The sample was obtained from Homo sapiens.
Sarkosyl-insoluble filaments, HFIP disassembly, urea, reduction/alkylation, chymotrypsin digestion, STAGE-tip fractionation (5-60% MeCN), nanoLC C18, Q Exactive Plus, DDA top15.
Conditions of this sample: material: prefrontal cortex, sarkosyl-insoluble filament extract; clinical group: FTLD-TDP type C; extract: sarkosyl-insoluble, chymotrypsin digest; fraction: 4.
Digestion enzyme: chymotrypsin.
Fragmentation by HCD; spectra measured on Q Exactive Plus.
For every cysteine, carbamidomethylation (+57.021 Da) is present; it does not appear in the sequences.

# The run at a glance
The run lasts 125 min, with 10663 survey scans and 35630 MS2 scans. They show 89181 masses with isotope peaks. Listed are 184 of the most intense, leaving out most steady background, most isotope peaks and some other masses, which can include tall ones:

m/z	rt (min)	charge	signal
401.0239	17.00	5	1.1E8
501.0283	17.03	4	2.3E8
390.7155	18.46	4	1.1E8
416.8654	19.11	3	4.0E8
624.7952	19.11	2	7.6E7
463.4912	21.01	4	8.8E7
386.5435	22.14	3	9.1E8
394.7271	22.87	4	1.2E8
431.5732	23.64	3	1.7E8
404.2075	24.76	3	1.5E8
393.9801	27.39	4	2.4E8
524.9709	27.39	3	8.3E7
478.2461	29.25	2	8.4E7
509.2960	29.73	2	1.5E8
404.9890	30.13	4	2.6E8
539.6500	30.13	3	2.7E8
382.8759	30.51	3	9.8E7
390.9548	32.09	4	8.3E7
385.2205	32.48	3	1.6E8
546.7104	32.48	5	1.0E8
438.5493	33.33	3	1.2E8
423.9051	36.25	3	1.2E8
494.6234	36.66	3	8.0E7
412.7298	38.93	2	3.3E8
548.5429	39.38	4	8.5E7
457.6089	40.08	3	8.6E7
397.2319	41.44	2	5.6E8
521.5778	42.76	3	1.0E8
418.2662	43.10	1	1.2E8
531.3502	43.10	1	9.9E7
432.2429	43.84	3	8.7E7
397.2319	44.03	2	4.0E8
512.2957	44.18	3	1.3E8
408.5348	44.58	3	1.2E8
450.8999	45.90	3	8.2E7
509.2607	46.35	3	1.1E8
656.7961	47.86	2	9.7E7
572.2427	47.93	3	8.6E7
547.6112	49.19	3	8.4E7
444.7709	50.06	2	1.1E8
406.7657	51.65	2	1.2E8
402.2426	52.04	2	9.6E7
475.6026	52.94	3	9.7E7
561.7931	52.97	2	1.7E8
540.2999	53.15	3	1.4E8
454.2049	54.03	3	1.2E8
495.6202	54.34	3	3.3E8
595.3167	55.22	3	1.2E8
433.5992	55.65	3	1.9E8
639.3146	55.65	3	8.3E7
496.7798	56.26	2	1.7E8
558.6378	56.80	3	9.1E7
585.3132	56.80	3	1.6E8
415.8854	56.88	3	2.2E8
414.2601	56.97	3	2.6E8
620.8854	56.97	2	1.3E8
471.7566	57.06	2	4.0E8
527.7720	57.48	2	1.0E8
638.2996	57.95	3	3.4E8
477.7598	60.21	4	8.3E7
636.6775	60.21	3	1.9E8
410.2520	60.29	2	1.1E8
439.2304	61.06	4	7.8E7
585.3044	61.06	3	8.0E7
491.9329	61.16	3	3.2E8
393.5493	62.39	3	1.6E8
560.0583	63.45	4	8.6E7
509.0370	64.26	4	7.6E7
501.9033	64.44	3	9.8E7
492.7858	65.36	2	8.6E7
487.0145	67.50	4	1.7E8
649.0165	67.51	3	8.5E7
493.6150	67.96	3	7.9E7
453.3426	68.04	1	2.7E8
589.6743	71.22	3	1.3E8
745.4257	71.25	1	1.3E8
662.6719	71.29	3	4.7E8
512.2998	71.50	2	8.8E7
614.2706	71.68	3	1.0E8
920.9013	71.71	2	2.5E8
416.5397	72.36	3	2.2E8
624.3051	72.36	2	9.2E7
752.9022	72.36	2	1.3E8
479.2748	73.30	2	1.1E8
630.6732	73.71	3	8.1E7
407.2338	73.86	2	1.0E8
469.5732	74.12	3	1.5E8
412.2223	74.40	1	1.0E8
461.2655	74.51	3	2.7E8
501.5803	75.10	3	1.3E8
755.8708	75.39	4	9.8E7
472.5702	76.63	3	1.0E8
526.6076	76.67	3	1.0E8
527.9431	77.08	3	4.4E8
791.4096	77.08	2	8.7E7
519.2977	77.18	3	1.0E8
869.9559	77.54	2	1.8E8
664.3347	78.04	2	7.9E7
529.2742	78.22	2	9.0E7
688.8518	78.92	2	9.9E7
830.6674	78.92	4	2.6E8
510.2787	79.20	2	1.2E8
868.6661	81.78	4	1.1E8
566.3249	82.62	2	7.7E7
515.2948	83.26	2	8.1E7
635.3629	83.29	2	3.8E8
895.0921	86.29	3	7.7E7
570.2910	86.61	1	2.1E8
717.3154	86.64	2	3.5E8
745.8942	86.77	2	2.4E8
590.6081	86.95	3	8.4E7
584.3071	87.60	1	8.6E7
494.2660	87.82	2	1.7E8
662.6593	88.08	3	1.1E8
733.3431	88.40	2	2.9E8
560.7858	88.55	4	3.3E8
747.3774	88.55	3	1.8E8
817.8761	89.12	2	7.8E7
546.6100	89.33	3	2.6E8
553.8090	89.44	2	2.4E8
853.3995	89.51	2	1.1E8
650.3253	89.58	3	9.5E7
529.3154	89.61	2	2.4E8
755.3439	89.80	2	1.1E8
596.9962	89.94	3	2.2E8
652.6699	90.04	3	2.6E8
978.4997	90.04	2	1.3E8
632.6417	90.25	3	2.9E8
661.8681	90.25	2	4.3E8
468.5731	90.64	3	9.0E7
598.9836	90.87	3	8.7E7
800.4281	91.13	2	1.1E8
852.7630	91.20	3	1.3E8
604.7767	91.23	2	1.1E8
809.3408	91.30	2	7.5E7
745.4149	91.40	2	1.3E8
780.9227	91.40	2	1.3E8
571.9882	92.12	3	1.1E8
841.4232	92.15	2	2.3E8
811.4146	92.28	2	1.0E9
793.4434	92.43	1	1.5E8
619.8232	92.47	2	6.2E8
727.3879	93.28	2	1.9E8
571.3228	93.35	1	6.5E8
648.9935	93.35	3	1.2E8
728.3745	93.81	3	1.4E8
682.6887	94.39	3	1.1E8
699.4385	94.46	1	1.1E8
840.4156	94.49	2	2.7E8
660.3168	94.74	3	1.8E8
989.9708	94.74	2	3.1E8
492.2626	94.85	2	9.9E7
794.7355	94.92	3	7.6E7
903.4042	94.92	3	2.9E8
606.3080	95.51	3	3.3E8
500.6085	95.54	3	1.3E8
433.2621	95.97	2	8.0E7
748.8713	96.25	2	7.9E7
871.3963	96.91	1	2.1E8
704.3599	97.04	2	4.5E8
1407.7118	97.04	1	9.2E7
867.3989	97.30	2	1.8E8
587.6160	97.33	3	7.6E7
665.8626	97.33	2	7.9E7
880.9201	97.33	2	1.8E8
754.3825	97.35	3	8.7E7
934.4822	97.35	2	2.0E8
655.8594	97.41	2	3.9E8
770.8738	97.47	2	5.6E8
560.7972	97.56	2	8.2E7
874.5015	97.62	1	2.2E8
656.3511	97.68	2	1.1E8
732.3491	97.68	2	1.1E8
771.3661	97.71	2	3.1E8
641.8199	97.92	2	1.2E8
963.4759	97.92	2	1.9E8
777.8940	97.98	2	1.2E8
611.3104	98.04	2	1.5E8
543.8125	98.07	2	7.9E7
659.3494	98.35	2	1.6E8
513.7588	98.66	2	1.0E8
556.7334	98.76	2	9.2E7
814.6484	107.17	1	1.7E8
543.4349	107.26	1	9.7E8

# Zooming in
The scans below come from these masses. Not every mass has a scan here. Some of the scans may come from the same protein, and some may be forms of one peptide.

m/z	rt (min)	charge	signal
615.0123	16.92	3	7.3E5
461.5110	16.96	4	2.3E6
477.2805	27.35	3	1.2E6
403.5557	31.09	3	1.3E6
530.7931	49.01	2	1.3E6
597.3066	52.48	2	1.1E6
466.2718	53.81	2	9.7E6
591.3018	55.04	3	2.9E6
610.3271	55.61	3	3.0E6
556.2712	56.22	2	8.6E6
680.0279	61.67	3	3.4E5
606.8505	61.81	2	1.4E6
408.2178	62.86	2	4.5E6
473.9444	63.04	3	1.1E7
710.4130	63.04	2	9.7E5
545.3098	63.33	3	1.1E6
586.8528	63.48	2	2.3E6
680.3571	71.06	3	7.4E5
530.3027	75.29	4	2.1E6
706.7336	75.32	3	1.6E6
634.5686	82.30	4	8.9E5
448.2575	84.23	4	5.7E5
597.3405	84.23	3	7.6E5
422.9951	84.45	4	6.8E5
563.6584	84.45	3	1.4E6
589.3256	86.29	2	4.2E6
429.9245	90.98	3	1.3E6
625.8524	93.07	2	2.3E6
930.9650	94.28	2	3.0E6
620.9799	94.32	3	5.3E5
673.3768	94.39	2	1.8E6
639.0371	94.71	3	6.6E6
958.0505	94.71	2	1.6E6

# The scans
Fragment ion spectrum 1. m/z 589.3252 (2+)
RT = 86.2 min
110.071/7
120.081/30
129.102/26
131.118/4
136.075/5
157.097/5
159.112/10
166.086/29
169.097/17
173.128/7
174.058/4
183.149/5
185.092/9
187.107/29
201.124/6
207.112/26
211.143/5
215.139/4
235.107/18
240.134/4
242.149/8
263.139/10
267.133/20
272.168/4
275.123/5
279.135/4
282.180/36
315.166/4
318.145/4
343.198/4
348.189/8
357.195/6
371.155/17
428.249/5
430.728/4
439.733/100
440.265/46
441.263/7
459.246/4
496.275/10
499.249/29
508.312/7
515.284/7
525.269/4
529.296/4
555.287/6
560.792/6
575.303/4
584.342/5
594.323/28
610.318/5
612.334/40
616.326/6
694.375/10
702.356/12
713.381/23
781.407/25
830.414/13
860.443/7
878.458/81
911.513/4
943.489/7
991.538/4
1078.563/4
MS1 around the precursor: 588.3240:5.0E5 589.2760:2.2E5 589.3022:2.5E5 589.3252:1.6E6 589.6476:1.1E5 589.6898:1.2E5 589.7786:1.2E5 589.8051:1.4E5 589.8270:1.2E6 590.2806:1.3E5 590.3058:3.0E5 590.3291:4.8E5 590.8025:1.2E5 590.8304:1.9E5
Best match: VSLPSGEKITF (0.99)
Protein: Translation initiation factor IF-2, mitochondrial (MTIF2, P46199)
Labelled peaks: y1 at 166.086, y2 at 267.133, y4 at 508.312, y6 at 694.375, y7 at 781.407, y8 at 878.458, y8²⁺ at 439.733, y9 at 991.538, y9²⁺ at 496.275, b2 at 187.107, b9 at 911.513, y8-H2O at 860.443, y8-H2O²⁺ at 430.728, b2-H2O at 169.097, b3-H2O at 282.180, a2 at 159.112, int PS-CO at 157.097, int SL-CO at 173.128, int LP-CO at 183.149, int PS at 185.092, int SL at 201.124, int LP at 211.143, int IT at 215.139, int GEK at 315.166, int PSGE at 371.155, int GEKI at 428.249, int PSGEK at 499.249, int PSGEKI at 612.334, Imm-F at 120.081

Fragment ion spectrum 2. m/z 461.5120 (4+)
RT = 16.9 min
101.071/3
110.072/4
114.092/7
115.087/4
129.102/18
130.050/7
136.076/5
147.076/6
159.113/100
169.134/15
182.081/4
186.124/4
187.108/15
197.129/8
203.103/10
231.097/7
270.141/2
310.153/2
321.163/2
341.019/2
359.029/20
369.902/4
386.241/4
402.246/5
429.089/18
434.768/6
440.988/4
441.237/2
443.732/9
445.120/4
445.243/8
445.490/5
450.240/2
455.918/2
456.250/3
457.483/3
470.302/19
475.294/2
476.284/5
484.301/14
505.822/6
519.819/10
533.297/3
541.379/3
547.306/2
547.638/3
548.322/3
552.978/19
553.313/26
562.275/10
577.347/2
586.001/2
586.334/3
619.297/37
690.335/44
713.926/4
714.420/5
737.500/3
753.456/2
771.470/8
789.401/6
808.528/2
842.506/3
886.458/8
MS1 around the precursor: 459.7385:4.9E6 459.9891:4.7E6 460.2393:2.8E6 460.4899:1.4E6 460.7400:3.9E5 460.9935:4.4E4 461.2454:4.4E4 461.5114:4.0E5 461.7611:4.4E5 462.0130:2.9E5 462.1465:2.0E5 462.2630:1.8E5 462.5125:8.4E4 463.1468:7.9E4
Best match: SVTEGKKKVPVAGCRVQ (0.99)
Protein: Translation initiation factor IF-2, mitochondrial (MTIF2, P46199)
Labelled peaks: y1 at 147.076, y3 at 402.246, y4 at 562.275, y5 at 619.297, y5²⁺ at 310.153, y6 at 690.335, y7 at 789.401, y8 at 886.458, y8²⁺ at 443.732, y13³⁺ at 476.284, y15³⁺ at 552.978, y16³⁺ at 586.001, b2 at 187.108, b11²⁺ at 577.347, b15³⁺ at 533.297, y1-NH3 at 130.050, a2 at 159.113, int VP-CO at 169.134, int GK at 186.124, int VP at 197.129, int TE-CO at 203.103, int TE at 231.097, Imm-Q at 101.071, y15³⁺ 13C at 553.313, y16³⁺ 13C at 586.334

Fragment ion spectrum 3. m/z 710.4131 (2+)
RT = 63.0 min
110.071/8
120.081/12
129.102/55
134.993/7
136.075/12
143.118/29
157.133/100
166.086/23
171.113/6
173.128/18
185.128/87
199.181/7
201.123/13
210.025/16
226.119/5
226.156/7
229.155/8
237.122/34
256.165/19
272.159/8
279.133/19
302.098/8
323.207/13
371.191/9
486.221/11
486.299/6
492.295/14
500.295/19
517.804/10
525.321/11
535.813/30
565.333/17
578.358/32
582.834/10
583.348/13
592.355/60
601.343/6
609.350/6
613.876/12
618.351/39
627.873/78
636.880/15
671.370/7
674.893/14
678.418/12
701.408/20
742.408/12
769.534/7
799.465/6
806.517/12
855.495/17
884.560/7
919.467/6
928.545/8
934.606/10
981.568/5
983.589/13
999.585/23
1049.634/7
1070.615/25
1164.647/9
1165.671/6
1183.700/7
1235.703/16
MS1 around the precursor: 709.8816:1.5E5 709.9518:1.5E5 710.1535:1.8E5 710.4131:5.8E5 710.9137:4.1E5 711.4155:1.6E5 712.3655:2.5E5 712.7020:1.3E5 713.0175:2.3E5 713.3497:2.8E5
Best match: ALADDKKLKSIAF (0.99)
Protein: Core histone macro-H2A.1 (MACROH2A1, O75367)
Labelled peaks: y1 at 166.086, y2 at 237.122, y5 at 565.333, y6 at 678.418, y7 at 806.517, y8 at 934.606, y9 at 1049.634, y9²⁺ at 525.321, y10²⁺ at 582.834, y11 at 1235.703, y11²⁺ at 618.351, y12²⁺ at 674.893, b2 at 185.128, b3 at 256.165, b4 at 371.191, b5 at 486.221, b7 at 742.408, b8 at 855.495, b9 at 983.589, b9²⁺ at 492.295, b10 at 1070.615, b10²⁺ at 535.813, b11 at 1183.700, b11²⁺ at 592.355, b12²⁺ at 627.873, y11-H2O²⁺ at 609.350, b11-H2O²⁺ at 583.348, a2 at 157.133, prec-H2O²⁺ at 701.408, int SI-CO at 173.128, int SI at 201.123, int SIA at 272.159, int ADD at 302.098, Imm-F at 120.081

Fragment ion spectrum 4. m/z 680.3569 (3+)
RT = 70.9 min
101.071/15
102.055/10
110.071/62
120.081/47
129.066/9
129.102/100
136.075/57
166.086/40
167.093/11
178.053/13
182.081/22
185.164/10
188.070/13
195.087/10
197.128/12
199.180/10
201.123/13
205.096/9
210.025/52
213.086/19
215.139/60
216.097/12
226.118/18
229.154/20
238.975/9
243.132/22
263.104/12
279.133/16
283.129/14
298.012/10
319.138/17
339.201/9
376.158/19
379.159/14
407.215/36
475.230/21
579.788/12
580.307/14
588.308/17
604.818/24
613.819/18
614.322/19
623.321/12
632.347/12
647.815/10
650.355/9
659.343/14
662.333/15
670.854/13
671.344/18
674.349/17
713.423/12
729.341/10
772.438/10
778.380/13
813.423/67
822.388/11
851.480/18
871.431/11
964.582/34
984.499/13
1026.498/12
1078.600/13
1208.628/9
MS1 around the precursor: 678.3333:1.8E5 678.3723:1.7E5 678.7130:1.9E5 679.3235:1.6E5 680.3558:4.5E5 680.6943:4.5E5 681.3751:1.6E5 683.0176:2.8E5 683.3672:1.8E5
Best match: EIIKKLECPDPQIVGHY (0.99)
Protein: Protein unc-13 homolog A (UNC13A, Q9UPW8)
Labelled peaks: y1 at 182.081, y2 at 319.138, y3 at 376.158, y4 at 475.230, y5 at 588.308, y7 at 813.423, y7²⁺ at 407.215, y13²⁺ at 778.380, b2 at 243.132, b10²⁺ at 613.819, b10-H2O at 1208.628, b10-H2O²⁺ at 604.818, a1 at 102.055, a2 at 215.139, prec-H2O³⁺ at 674.349, int PQI at 339.201, int PQIVGH at 632.347, Imm-Q at 101.071, Imm-H at 110.071, Imm-Y at 136.075, b10²⁺ 13C at 614.322

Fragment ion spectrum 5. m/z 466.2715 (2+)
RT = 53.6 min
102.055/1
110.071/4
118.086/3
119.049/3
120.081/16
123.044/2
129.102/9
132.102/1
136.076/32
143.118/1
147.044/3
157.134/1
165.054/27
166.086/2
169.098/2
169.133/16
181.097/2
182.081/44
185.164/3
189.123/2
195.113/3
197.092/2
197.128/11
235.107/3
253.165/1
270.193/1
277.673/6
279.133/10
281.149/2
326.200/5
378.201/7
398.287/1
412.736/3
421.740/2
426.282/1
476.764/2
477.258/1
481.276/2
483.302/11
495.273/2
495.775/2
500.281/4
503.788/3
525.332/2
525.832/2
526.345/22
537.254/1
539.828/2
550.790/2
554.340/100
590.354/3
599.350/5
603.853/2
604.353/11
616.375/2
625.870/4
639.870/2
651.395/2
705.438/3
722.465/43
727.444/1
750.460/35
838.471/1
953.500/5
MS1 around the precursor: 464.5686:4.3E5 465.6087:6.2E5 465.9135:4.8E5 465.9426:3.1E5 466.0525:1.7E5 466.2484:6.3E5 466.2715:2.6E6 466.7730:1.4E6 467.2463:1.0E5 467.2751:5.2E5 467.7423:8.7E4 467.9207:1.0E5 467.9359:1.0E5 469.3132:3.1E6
Best match: RIGVGAPVY (0.99)
Protein: Core histone macro-H2A.1 (MACROH2A1, O75367)
Labelled peaks: y1 at 182.081, y2 at 281.149, y3 at 378.201, b2 at 270.193, b4 at 426.282, b5 at 483.302, b6 at 554.340, b6²⁺ at 277.673, b7 at 651.395, b7²⁺ at 326.200, b8 at 750.460, b2-NH3 at 253.165, a4 at 398.287, a6 at 526.345, a8 at 722.465, int AP at 169.098, int PV-CO at 169.133, int PV at 197.128, Imm-Y at 136.076

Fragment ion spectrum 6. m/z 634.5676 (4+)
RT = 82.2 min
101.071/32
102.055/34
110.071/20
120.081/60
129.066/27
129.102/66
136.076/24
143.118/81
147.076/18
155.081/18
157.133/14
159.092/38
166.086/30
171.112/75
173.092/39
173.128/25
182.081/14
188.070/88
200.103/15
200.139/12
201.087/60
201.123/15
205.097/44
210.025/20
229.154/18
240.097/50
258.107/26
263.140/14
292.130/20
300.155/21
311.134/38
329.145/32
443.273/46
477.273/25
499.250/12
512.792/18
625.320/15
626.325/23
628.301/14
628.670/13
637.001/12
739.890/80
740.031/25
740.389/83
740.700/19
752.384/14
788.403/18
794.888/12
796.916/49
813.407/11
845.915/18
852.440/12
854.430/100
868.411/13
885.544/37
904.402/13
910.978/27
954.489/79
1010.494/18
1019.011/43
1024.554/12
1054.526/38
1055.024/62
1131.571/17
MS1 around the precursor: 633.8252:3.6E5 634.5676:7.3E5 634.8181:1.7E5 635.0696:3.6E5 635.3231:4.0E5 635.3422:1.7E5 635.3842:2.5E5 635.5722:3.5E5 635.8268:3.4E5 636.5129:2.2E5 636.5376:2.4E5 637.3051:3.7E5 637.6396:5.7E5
Best match: VAEQAESIDNPLHEAAKRGNLSW (0.99)
Protein: Osteoclast-stimulating factor 1 (OSTF1, Q92882)
Labelled peaks: y1 at 205.097, y2 at 292.130, y13²⁺ at 739.890, y14²⁺ at 796.916, y15²⁺ at 854.430, y16²⁺ at 910.978, y17²⁺ at 954.489, y18²⁺ at 1019.011, y19²⁺ at 1054.526, b2 at 171.112, b3 at 300.155, b5 at 499.250, y14-NH3²⁺ at 788.403, y15-NH3²⁺ at 845.915, y18-NH3²⁺ at 1010.494, a2 at 143.118, int AE-CO at 173.092, int SI-CO at 173.128, int QA at 200.103, int AK at 200.139, int AE at 201.087, int SI at 201.123, int EQ-H2O at 240.097, int EQ at 258.107, int AEQ-H2O at 311.134, int AEQ at 329.145, Imm-Q at 101.071, Imm-E at 102.055, Imm-H at 110.071, Imm-W at 159.092, y13²⁺ 13C at 740.389, y19²⁺ 13C at 1055.024

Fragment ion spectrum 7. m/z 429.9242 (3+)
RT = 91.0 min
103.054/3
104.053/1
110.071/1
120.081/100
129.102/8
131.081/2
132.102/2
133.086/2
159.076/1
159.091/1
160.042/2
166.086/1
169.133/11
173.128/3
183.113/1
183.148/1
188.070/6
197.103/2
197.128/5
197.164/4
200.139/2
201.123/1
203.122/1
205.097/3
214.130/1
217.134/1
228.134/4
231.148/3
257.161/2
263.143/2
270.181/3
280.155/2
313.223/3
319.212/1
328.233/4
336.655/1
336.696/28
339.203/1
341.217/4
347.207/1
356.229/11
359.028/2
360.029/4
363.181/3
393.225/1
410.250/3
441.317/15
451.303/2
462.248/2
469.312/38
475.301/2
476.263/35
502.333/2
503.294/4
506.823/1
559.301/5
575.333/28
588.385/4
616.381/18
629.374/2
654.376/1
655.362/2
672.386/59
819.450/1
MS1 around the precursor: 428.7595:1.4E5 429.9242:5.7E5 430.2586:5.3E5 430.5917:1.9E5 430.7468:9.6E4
Best match: KAGVIFPVGRML (0.99)
Protein: Core histone macro-H2A.1 (MACROH2A1, O75367)
Labelled peaks: y1 at 132.102, y2 at 263.143, y4 at 476.263, y5 at 575.333, y6 at 672.386, y6²⁺ at 336.696, y7 at 819.450, b2 at 200.139, b3 at 257.161, b4 at 356.229, b5 at 469.312, b6 at 616.381, y6-NH3 at 655.362, b2-NH3 at 183.113, b3-H2O²⁺ at 120.081, b4-NH3 at 339.203, b5-H2O at 451.303, a4 at 328.233, a5 at 441.317, a6 at 588.385, int PV-CO at 169.133, int PV at 197.128, int GR at 214.130, int AGV at 228.134, int GVI at 270.181, int AGVI at 341.217, int PVGR at 410.250, Imm-M at 104.053

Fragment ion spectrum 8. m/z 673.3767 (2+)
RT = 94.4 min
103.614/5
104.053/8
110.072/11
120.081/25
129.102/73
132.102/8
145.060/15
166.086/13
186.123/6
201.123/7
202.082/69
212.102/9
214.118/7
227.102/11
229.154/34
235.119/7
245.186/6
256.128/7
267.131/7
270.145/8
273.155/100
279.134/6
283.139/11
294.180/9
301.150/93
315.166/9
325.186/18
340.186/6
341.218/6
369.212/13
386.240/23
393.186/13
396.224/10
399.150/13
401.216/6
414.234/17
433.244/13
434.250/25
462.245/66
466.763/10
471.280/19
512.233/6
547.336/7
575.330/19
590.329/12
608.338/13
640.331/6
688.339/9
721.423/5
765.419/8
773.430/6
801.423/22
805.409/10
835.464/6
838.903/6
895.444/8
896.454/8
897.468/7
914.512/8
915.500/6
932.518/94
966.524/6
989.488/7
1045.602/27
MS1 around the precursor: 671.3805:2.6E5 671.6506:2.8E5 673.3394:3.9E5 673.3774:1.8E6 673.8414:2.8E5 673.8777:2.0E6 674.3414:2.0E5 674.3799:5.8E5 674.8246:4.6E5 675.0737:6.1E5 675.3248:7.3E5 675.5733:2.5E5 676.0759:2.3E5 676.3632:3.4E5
Best match: SGGVLPNIHPELL (0.99)
Protein: Core histone macro-H2A.1 (MACROH2A1, O75367)
Labelled peaks: y1 at 132.102, y2 at 245.186, y4 at 471.280, y5 at 608.338, y6 at 721.423, y7 at 835.464, y8 at 932.518, y8²⁺ at 466.763, y9 at 1045.602, b2 at 145.060, b3 at 202.082, b4 at 301.150, b5 at 414.234, y5-H2O at 590.329, y8-H2O at 914.512, y8-NH3 at 915.500, b4-H2O at 283.139, b5-H2O at 396.224, a4 at 273.155, a5 at 386.240, int GGV at 214.118, int LPN at 325.186, int PEL at 340.186, int PNIH at 462.245, int PNIHPE at 688.339, Imm-H at 110.072

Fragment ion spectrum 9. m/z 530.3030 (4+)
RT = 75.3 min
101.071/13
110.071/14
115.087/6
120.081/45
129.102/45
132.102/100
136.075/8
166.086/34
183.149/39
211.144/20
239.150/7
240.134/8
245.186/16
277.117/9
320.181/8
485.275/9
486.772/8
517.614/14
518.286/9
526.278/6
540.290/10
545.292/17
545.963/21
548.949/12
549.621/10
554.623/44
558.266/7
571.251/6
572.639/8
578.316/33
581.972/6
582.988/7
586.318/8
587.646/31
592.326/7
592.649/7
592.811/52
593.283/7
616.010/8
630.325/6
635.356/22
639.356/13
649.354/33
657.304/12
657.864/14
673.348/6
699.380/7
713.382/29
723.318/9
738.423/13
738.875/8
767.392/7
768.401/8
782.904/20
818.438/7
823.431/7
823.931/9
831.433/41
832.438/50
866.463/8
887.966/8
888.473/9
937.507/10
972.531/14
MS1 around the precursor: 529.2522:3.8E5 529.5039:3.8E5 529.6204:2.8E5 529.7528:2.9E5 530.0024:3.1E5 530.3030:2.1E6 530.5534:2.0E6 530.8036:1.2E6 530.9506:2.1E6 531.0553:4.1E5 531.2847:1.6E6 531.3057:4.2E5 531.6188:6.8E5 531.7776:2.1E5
Best match: KQTVESIQHAKDAQVPIIL (0.90)
Protein: Translation initiation factor IF-2, mitochondrial (MTIF2, P46199)
Labelled peaks: y1 at 132.102, y2 at 245.186, b5 at 586.318, b6 at 673.348, b9²⁺ at 526.278, b14²⁺ at 782.904, b15²⁺ at 832.438, b16³⁺ at 587.646, b17²⁺ at 937.507, b2-H2O at 239.150, b2-NH3 at 240.134, b2-H2O²⁺ at 120.081, b15-H2O²⁺ at 823.431, b15-NH3²⁺ at 823.931, Imm-Q at 101.071, Imm-H at 110.071

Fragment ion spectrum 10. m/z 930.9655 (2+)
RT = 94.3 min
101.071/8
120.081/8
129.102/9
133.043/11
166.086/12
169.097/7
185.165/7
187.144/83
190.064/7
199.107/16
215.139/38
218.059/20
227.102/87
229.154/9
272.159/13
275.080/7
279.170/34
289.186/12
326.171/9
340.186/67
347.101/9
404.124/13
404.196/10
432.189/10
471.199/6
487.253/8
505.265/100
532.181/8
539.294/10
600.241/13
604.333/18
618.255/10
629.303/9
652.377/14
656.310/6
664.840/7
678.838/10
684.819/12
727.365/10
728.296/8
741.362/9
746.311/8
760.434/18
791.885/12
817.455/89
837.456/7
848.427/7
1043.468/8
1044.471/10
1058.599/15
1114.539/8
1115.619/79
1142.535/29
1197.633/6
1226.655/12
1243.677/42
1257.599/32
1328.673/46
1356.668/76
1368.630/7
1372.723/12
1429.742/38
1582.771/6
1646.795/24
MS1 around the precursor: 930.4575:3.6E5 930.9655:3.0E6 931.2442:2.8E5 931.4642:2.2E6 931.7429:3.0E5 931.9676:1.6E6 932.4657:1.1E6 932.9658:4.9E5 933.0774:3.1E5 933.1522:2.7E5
Best match: TLGCGEQGQLGRVPELF (0.99)
Protein: Regulator of chromosome condensation (RCC1, P18754)
Labelled peaks: y1 at 166.086, y2 at 279.170, y4 at 505.265, y5 at 604.333, y6 at 760.434, y7 at 817.455, y9 at 1058.599, y10 at 1115.619, y11 at 1243.677, y12 at 1372.723, y13 at 1429.742, y15 at 1646.795, b2 at 215.139, b3 at 272.159, b4 at 432.189, b6 at 618.255, b7 at 746.311, b10 at 1044.471, b12 at 1257.599, b12²⁺ at 629.303, b13 at 1356.668, b13²⁺ at 678.838, b14²⁺ at 727.365, b15 at 1582.771, b15²⁺ at 791.885, b16²⁺ at 848.427, y4-H2O at 487.253, y11-NH3 at 1226.655, b5-H2O at 471.199, b6-H2O at 600.241, b7-H2O at 728.296, a2 at 187.144, a4 at 404.196, a13 at 1328.673, int GC-CO at 190.064, int PE-CO at 199.107, int GC at 218.059, int PE at 227.102, int GCG at 275.080, int VPE at 326.171, int PEL at 340.186, int CGE at 347.101, int GCGE at 404.124, Imm-Q at 101.071, Imm-F at 120.081, Imm-C(cam) at 133.043

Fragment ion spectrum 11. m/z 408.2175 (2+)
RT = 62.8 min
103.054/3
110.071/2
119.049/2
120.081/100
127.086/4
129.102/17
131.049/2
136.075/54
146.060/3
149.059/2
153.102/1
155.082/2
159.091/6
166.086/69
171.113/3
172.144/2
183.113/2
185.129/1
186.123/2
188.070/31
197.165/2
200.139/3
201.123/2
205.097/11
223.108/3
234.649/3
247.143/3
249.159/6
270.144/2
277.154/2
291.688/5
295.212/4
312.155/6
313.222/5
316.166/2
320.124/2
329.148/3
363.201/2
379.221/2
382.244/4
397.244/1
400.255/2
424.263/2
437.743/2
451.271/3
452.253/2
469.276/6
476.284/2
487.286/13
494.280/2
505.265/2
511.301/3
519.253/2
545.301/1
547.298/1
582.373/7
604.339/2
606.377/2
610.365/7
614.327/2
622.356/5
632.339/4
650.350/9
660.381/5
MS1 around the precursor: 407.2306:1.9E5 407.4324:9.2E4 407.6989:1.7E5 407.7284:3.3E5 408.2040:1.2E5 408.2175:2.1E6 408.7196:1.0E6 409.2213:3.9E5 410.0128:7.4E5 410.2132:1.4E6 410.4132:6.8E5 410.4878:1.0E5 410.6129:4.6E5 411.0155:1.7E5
Best match: KAISSYF (0.99)
Protein: Core histone macro-H2A.1 (MACROH2A1, O75367)
Labelled peaks: y1 at 166.086, y2 at 329.148, b2 at 200.139, b3 at 313.222, b4 at 400.255, b5 at 487.286, b6 at 650.350, b2-NH3 at 183.113, b3-H2O at 295.212, b4-H2O at 382.244, b5-H2O at 469.276, b6-H2O at 632.339, a2 at 172.144, a6 at 622.356, int AI at 185.129, int IS at 201.123, Imm-F at 120.081, Imm-Y at 136.075

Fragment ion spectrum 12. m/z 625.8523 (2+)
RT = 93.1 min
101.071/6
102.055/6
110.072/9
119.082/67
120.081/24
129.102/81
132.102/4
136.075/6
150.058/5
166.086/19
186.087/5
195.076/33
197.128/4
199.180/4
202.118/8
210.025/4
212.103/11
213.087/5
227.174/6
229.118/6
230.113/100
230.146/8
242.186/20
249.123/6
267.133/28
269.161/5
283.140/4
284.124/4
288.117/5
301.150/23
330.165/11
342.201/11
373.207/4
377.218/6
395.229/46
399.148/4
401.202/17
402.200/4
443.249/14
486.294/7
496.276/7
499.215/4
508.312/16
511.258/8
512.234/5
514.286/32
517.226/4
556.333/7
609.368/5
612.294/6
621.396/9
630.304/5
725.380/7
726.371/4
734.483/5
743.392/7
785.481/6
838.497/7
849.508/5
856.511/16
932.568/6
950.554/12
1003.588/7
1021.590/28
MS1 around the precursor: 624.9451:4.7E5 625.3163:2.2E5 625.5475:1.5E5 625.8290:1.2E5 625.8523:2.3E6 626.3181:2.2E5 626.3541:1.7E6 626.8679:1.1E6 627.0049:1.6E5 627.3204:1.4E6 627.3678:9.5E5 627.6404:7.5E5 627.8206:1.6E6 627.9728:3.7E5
Best match: TQATDLLIKTF (0.99)
Protein: Protein unc-13 homolog A (UNC13A, Q9UPW8)
Labelled peaks: y1 at 166.086, y2 at 267.133, y3 at 395.229, y4 at 508.312, y5 at 621.396, y6 at 734.483, y7 at 849.508, y8 at 950.554, y9 at 1021.590, b2 at 230.113, b3 at 301.150, b4 at 402.200, b5 at 517.226, b6 at 630.304, b7 at 743.392, y2-H2O at 249.123, y3-H2O at 377.218, y9-H2O at 1003.588, b2-H2O at 212.103, b2-NH3 at 213.087, b3-H2O at 283.140, b3-NH3 at 284.124, b5-H2O at 499.215, b6-H2O at 612.294, b7-H2O at 725.380, b7-NH3 at 726.371, a2 at 202.118, int LL-CO at 199.180, int LL at 227.174, int DL at 229.118, int IK at 242.186, int ATD at 288.117, int TDL at 330.165, int DLL at 342.201, int ATDL at 401.202, int TDLL at 443.249, Imm-Q at 101.071, Imm-F at 120.081

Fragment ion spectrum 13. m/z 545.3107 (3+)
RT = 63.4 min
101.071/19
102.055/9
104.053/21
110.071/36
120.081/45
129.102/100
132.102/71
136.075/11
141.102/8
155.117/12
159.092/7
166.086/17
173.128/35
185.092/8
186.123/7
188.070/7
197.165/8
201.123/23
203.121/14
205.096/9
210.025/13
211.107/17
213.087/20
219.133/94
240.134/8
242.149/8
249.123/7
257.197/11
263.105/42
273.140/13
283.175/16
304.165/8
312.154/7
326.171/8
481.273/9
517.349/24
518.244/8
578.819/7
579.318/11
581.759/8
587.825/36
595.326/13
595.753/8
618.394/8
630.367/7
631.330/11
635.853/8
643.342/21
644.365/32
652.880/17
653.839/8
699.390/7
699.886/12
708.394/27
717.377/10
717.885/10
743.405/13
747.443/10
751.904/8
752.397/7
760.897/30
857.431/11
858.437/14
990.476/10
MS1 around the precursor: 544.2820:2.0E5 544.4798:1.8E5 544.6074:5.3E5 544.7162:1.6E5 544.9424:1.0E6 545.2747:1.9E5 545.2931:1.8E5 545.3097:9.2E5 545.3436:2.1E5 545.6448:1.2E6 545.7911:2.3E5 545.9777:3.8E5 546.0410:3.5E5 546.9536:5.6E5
Best match: KKTFLEKSPDLQSL (0.99)
Protein: Protein unc-13 homolog A (UNC13A, Q9UPW8) (or a close relative)
Labelled peaks: y1 at 132.102, y2 at 219.133, b2 at 257.197, b2²⁺ at 129.102, b5 at 618.394, b6 at 747.443, b10²⁺ at 587.825, b11²⁺ at 644.365, b12²⁺ at 708.394, b13²⁺ at 751.904, y2-H2O at 201.123, b10-H2O²⁺ at 578.819, b10-NH3²⁺ at 579.318, b11-NH3²⁺ at 635.853, b12-H2O²⁺ at 699.390, b12-NH3²⁺ at 699.886, b13-NH3²⁺ at 743.405, int SP at 185.092, int PD at 213.087, int LQ at 242.149, int TF at 249.123, int PDL at 326.171, Imm-Q at 101.071, Imm-E at 102.055, Imm-F at 120.081

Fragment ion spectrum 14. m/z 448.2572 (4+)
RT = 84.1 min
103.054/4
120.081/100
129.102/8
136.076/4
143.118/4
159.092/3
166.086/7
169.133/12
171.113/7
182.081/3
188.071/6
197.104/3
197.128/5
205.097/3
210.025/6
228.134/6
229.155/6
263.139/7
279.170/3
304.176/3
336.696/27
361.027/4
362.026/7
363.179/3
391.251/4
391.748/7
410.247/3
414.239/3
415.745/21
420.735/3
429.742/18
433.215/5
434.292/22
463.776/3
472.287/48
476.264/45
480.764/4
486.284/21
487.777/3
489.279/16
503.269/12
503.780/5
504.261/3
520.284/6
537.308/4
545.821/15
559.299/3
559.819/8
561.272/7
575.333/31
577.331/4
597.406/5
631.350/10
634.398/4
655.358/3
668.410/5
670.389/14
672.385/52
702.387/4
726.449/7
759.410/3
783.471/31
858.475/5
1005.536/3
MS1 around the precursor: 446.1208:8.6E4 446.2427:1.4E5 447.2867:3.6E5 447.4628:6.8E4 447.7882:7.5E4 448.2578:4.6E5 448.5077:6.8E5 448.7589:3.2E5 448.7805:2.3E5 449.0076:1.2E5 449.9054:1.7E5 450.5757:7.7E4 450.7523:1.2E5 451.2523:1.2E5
Compared with scan 7, this peptide measures about 502.25 Da heavier. The peaks in common include scan 7's y2, y4, y5, y6 and y6²⁺. Shifted by that mass: that scan's b2 to 702.387 (b7 here), b3 to 759.410 (b8 here), b4 to 858.475 (b9 here).
Best match: TSRSAKAGVIFPVGRML (0.99)
Protein: Core histone macro-H2A.1 (MACROH2A1, O75367)
Labelled peaks: y2 at 263.139, y4 at 476.264, y5 at 575.333, y6 at 672.385, y6²⁺ at 336.696, b6 at 631.350, b7 at 702.387, b8 at 759.410, b9 at 858.475, b9²⁺ at 429.742, b10²⁺ at 486.284, b11²⁺ at 559.819, y6-NH3 at 655.358, b9-H2O²⁺ at 420.735, int PV-CO at 169.133, int PV at 197.128, int AGV at 228.134, int PVGR at 410.247, Imm-F at 120.081

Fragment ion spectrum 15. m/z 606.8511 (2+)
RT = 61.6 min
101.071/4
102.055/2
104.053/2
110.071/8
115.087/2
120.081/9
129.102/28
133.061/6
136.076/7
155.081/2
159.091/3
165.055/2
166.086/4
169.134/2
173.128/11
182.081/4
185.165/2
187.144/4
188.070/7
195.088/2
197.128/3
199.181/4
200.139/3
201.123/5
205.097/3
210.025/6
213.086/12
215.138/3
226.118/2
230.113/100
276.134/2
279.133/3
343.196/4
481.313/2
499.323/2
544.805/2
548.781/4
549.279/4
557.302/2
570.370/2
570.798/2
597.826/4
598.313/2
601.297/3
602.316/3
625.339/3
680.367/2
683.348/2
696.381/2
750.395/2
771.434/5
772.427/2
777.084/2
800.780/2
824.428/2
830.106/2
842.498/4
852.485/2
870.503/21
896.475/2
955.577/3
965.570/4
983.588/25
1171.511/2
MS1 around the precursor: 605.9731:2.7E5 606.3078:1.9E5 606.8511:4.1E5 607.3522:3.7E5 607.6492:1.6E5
Best match: KGVTIASGGVLPN (0.99)
Protein: Core histone macro-H2A.1 (MACROH2A1, O75367)
Labelled peaks: y1 at 133.061, y2 at 230.113, y3 at 343.196, b5 at 499.323, b9 at 771.434, b10 at 870.503, b11 at 983.588, y2-NH3 at 213.086, b5-H2O at 481.313, b10-H2O at 852.485, b11-H2O at 965.570, int VT-CO at 173.128, int TI-CO at 187.144, int TI-H2O at 197.128, int VT at 201.123, int TI at 215.138

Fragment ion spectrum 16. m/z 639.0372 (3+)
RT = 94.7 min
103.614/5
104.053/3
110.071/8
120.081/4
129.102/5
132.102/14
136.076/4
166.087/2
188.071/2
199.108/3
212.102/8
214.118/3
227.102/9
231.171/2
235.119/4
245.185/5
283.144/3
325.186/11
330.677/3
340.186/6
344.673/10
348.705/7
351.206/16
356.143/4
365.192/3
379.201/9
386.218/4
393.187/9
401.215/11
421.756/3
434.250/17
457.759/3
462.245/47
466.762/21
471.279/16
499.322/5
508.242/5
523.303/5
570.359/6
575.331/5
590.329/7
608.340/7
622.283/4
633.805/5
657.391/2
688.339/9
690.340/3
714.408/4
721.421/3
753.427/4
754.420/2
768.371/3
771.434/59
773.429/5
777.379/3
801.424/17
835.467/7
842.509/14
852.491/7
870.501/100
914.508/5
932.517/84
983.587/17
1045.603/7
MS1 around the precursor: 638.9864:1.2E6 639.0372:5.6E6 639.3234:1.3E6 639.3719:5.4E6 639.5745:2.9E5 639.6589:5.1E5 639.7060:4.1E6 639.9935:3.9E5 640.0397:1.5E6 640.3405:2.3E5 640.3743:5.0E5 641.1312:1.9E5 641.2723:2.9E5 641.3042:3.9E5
Against scan 8, this peptide measures about 569.35 Da heavier. The peaks in common include that scan's y2, y4, y5, y6, y7, y8, y8²⁺ and y9. Moved by the same mass: scan 8's b2 to 714.408 (b8 here), b3 to 771.434 (b9 here), b4 to 870.501 (b10 here), b5 to 983.587 (b11 here).
Best match: KGVTIASGGVLPNIHPELL (0.99)
Protein: Core histone macro-H2A.1 (MACROH2A1, O75367)
Labelled peaks: y1 at 132.102, y2 at 245.185, y4 at 471.279, y5 at 608.340, y6 at 721.421, y7 at 835.467, y8 at 932.517, y8²⁺ at 466.762, y9 at 1045.603, y9²⁺ at 523.303, b5 at 499.322, b6 at 570.359, b7 at 657.391, b8 at 714.408, b9 at 771.434, b9²⁺ at 386.218, b10 at 870.501, b11 at 983.587, y5-H2O at 590.329, y8-H2O at 914.508, y8-H2O²⁺ at 457.759, b8-H2O²⁺ at 348.705, b9-H2O at 753.427, b10-H2O at 852.491, a10 at 842.509, int PE-CO at 199.108, int PN at 212.102, int GGV at 214.118, int PE at 227.102, int HP at 235.119, int LPN at 325.186, int PEL at 340.186, int NIH at 365.192, int PNIH at 462.245, int PNIHPE at 688.339, Imm-H at 110.071

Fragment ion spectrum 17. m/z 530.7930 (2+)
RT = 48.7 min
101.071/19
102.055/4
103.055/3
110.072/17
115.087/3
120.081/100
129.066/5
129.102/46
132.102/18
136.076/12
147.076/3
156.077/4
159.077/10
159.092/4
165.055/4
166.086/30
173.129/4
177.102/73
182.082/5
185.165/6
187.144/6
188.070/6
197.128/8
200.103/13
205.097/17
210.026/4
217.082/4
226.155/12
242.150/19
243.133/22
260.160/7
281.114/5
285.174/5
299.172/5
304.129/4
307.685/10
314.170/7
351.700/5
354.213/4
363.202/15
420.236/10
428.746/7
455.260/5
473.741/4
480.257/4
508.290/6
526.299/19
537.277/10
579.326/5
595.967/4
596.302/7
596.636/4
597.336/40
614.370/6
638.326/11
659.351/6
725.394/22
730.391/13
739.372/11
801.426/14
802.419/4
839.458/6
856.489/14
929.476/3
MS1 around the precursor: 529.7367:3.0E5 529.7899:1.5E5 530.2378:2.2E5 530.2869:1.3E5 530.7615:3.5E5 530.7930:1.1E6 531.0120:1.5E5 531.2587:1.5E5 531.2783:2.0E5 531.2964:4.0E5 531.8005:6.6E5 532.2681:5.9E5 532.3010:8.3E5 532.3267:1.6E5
Best match: GFPKQTAAQL (0.99)
Protein: Core histone macro-H2A.1 (MACROH2A1, O75367)
Labelled peaks: y1 at 132.102, y2 at 260.160, y8 at 856.489, y8²⁺ at 428.746, b2 at 205.097, b6 at 659.351, b7 at 730.391, b8 at 801.426, b9 at 929.476, y2-H2O at 242.150, y2-NH3 at 243.133, y3-NH3 at 314.170, y8-NH3 at 839.458, y8-NH3²⁺ at 420.236, a2 at 177.102, int AQ at 200.103, int PK at 226.155, int PKQ at 354.213, int PKQT at 455.260, int PKQTA at 526.299, int PKQTAA at 597.336, Imm-Q at 101.071, Imm-F at 120.081

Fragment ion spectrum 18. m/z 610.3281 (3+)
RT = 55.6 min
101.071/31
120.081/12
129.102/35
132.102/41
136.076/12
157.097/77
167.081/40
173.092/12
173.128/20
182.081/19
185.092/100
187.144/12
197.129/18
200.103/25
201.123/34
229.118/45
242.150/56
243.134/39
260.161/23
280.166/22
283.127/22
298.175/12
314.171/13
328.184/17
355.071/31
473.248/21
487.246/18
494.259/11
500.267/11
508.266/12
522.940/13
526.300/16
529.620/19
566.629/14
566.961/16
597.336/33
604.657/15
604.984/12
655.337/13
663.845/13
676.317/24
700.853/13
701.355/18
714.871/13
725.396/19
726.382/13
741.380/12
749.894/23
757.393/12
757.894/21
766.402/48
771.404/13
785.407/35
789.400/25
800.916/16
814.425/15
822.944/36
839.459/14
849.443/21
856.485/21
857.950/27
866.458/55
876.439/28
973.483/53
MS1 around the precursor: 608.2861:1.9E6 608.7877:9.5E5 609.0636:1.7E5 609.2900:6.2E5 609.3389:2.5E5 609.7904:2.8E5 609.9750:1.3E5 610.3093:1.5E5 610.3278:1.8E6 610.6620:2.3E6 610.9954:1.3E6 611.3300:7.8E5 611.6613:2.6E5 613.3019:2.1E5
Compared with scan 17, the neutral mass is about 768.39 Da heavier. Shared peaks include that scan's y1, y2 and y8. Shifted by that mass: that scan's b2 to 973.483 (b10 here).
Best match: PSIGSGRNGFPKQTAAQL (0.99)
Protein: Core histone macro-H2A.1 (MACROH2A1, O75367)
Labelled peaks: y1 at 132.102, y2 at 260.161, y8 at 856.485, y15²⁺ at 766.402, y16²⁺ at 822.944, y17²⁺ at 866.458, b2 at 185.092, b3 at 298.175, b10 at 973.483, b10²⁺ at 487.246, b13²⁺ at 663.845, b15²⁺ at 749.894, b16²⁺ at 785.407, b17²⁺ at 849.443, y2-H2O at 242.150, y2-NH3 at 243.134, y3-NH3 at 314.171, y8-NH3 at 839.459, y15-H2O²⁺ at 757.393, y15-NH3²⁺ at 757.894, y16-NH3²⁺ at 814.425, y17-NH3²⁺ at 857.950, b2-H2O at 167.081, b3-H2O at 280.166, b13-NH3²⁺ at 655.337, b15-NH3²⁺ at 741.380, a2 at 157.097, prec-NH3³⁺ at 604.657, int TA at 173.092, int SI-CO at 173.128, int AQ at 200.103, int SI at 201.123, int PKQTA at 526.300, int PKQTAA at 597.336, Imm-Q at 101.071, Imm-F at 120.081

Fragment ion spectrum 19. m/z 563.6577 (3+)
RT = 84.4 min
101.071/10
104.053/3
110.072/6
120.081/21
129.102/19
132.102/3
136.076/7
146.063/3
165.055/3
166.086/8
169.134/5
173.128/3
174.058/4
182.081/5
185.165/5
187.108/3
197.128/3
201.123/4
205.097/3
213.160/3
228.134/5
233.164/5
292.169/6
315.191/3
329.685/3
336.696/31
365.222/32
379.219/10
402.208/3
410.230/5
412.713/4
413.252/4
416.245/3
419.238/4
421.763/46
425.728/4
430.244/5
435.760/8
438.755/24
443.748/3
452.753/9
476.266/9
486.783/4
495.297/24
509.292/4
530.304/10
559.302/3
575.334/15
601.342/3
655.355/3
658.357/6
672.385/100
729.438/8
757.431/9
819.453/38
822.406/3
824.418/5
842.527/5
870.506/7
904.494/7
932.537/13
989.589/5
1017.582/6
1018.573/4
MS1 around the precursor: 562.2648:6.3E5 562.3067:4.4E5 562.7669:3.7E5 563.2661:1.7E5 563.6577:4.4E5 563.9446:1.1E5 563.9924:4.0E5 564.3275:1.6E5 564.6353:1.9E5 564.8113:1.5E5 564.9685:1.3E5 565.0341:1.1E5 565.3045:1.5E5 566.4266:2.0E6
Against scan 14, the neutral mass is about 101.05 Da lighter. The peaks in common include scan 14's y4, y5, y6 and y6²⁺. Shifted by that mass, divided by the ion's charge: scan 14's b6 to 530.304 (b5 here), b7 to 601.342 (b6 here), b8 to 658.357 (b7 here), b9 to 757.431 (b8 here), b9²⁺ to 379.219 (b8²⁺ here).
Best match: SRSAKAGVIFPVGRML (0.99)
Protein: Core histone macro-H2A.1 (MACROH2A1, O75367)
Labelled peaks: y1 at 132.102, y4 at 476.266, y5 at 575.334, y6 at 672.385, y6²⁺ at 336.696, y7 at 819.453, y7²⁺ at 410.230, y8 at 932.537, b4 at 402.208, b5 at 530.304, b6 at 601.342, b7 at 658.357, b7²⁺ at 329.685, b8 at 757.431, b8²⁺ at 379.219, b9 at 870.506, b9²⁺ at 435.760, b10 at 1017.582, b10²⁺ at 509.292, y6-NH3 at 655.355, b6-H2O²⁺ at 292.169, a8 at 729.438, a10 at 989.589, int PV-CO at 169.134, int VI-CO at 185.165, int PV at 197.128, int VI at 213.160, int AGV at 228.134, Imm-M at 104.053, Imm-F at 120.081

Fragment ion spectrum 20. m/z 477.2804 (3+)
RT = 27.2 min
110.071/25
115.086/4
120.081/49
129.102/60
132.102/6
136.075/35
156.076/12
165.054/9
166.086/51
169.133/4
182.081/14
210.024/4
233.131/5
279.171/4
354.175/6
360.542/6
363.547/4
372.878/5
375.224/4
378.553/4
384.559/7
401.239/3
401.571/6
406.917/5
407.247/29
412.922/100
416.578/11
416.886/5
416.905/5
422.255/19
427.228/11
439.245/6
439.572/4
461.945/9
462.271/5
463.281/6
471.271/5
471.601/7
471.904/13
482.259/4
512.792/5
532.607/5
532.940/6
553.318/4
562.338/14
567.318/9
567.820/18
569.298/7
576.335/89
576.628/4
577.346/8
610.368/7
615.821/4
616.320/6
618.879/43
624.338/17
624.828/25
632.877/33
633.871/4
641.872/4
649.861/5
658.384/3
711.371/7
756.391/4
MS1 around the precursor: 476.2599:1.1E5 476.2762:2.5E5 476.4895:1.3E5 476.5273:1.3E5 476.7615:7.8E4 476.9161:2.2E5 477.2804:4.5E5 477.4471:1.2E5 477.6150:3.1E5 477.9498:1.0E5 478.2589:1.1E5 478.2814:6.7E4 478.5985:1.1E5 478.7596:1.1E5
Best match: KIRERNKPEIF (0.85)
Protein: Protein unc-13 homolog A (UNC13A, Q9UPW8) (or a close relative)
Labelled peaks: y1 at 166.086, y2 at 279.171, b9²⁺ at 576.335, b10²⁺ at 632.877, b9-NH3²⁺ at 567.820, prec-NH3³⁺ at 471.601, Imm-F at 120.081

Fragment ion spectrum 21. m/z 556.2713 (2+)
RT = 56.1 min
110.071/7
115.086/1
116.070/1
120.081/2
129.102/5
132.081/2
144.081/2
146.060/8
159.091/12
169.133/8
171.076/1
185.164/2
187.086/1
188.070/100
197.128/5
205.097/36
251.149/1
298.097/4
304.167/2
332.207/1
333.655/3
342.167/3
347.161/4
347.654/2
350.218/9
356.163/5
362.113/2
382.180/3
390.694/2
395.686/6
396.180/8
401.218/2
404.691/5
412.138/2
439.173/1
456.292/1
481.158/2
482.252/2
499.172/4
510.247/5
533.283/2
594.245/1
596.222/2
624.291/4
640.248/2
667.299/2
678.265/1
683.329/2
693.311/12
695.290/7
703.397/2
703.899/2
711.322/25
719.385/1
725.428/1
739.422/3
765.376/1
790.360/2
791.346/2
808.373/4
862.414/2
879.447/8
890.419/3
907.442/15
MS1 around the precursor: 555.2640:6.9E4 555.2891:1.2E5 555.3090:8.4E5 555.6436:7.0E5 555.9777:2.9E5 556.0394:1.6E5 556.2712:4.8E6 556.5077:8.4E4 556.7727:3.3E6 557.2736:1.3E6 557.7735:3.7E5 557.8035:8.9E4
Best match: VIHCNSPVW (0.99)
Protein: Core histone macro-H2A.1 (MACROH2A1, O75367)
Labelled peaks: y1 at 205.097, y2 at 304.167, y3 at 401.218, b3 at 350.218, b4 at 510.247, b5 at 624.291, b6 at 711.322, b6²⁺ at 356.163, b7 at 808.373, b7²⁺ at 404.691, b8 at 907.442, y1-H2O at 187.086, b3-H2O at 332.207, b6-H2O at 693.311, b6-H2O²⁺ at 347.161, b6-NH3²⁺ at 347.654, b7-H2O at 790.360, b7-NH3 at 791.346, b7-H2O²⁺ at 395.686, b7-NH3²⁺ at 396.180, b8-NH3 at 890.419, a2 at 185.164, a4 at 482.252, a6 at 683.329, a8 at 879.447, int PV-CO at 169.133, int PV at 197.128, int IH at 251.149, int HC at 298.097, int CNS at 362.113, int HCN at 412.138, int HCNS at 499.172, Imm-H at 110.071, Imm-W at 159.091

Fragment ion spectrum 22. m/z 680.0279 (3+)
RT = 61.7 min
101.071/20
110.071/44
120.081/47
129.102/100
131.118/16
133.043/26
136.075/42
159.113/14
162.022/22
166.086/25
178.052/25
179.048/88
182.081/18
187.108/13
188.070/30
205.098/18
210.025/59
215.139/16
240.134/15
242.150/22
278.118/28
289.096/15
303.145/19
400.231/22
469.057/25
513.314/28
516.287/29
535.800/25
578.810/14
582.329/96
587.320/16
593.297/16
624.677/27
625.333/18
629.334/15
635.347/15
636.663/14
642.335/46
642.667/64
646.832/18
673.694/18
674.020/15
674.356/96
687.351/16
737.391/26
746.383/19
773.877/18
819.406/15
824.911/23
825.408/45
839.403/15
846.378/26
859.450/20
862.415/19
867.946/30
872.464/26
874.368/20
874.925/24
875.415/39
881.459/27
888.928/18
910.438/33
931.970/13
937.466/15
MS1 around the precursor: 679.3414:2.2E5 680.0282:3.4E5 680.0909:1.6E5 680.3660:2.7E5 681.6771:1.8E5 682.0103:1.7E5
Best match: unidentified

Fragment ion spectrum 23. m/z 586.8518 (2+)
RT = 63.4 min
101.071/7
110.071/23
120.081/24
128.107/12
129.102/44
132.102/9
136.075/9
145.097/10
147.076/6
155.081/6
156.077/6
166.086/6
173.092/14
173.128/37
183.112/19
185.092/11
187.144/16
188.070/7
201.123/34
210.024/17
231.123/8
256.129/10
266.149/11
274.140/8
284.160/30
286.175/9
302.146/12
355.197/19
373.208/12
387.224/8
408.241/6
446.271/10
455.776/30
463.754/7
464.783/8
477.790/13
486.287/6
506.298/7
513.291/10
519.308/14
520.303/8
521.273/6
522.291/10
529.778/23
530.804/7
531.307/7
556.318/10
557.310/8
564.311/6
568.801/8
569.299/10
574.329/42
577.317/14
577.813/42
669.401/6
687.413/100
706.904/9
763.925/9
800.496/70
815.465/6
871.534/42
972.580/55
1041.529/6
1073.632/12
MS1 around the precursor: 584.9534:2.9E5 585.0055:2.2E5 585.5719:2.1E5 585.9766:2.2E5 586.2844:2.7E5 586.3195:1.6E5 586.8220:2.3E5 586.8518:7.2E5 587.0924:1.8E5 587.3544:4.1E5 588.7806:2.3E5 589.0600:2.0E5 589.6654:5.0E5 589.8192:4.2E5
Best match: VTTAIIQRGTL (0.99)
Protein: Translation initiation factor IF-2, mitochondrial (MTIF2, P46199)
Labelled peaks: y1 at 132.102, y4 at 446.271, y5 at 574.329, y6 at 687.413, y7 at 800.496, y8 at 871.534, y9 at 972.580, y10 at 1073.632, b2 at 201.123, b4 at 373.208, b5 at 486.287, y5-H2O at 556.318, y6-H2O at 669.401, y9-H2O²⁺ at 477.790, b2-H2O at 183.112, b3-H2O at 284.160, b4-H2O at 355.197, a2 at 173.128, int TA-CO at 145.097, int TA-H2O at 155.081, int TA at 173.092, int TTA-H2O at 256.129, int TTA at 274.140, int TAI at 286.175, int TTAI at 387.224, Imm-Q at 101.071

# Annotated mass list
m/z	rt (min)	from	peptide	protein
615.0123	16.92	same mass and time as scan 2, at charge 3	SVTEGKKKVPVAGCRVQ	MTIF2
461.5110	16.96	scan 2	SVTEGKKKVPVAGCRVQ	MTIF2
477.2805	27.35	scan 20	KIRERNKPEIF	UNC13A (or a close relative)
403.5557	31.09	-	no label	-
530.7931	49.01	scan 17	GFPKQTAAQL	MACROH2A1
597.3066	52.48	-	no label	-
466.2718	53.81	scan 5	RIGVGAPVY	MACROH2A1
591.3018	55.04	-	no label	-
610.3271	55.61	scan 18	PSIGSGRNGFPKQTAAQL	MACROH2A1
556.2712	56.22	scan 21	VIHCNSPVW	MACROH2A1
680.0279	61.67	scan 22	no label	-
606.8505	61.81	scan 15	KGVTIASGGVLPN	MACROH2A1
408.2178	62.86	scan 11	KAISSYF	MACROH2A1
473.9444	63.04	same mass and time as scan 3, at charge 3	ALADDKKLKSIAF	MACROH2A1
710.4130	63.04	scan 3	ALADDKKLKSIAF	MACROH2A1
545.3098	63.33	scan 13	KKTFLEKSPDLQSL	UNC13A (or a close relative)
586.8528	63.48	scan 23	VTTAIIQRGTL	MTIF2
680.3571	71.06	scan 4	EIIKKLECPDPQIVGHY	UNC13A
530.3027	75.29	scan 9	KQTVESIQHAKDAQVPIIL	MTIF2
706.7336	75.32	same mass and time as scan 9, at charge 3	KQTVESIQHAKDAQVPIIL	MTIF2
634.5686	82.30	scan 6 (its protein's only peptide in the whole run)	VAEQAESIDNPLHEAAKRGNLSW	OSTF1 (rests on one peptide)
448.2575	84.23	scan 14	TSRSAKAGVIFPVGRML	MACROH2A1
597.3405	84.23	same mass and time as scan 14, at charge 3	TSRSAKAGVIFPVGRML	MACROH2A1
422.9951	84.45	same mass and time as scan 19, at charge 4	SRSAKAGVIFPVGRML	MACROH2A1
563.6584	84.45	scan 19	SRSAKAGVIFPVGRML	MACROH2A1
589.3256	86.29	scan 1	VSLPSGEKITF	MTIF2
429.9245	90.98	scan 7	KAGVIFPVGRML	MACROH2A1
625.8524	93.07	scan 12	TQATDLLIKTF	UNC13A
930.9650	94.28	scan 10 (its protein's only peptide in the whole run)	TLGCGEQGQLGRVPELF	RCC1 (rests on one peptide)
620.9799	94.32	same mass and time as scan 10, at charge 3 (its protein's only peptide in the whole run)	TLGCGEQGQLGRVPELF	RCC1 (rests on one peptide)
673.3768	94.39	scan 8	SGGVLPNIHPELL	MACROH2A1
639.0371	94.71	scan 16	KGVTIASGGVLPNIHPELL	MACROH2A1
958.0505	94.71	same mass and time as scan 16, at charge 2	KGVTIASGGVLPNIHPELL	MACROH2A1

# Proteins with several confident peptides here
- Scans 1, 2, 9 and 23: 4 peptides of Translation initiation factor IF-2, mitochondrial (MTIF2, P46199). These scans cover residues 222-232, 267-285, 371-381 and 633-649 of its 727 residues.
- Scans 3, 5, 7, 8, 11, 14, 15, 16, 17, 18, 19 and 21: 12 peptides of Core histone macro-H2A.1 (MACROH2A1, O75367). These scans cover residues 13-29, 40-48, 96-114, 270-278, 296-326 and 329-335 of its 369 residues.
- Scans 4, 12, 13 and 20: 4 peptides of Protein unc-13 homolog A (UNC13A, Q9UPW8). These scans cover residues 632-642, 1201-1217, 1481-1494 and 1502-1512 of its 1703 residues. 2 of the peptides could also come from a close relative.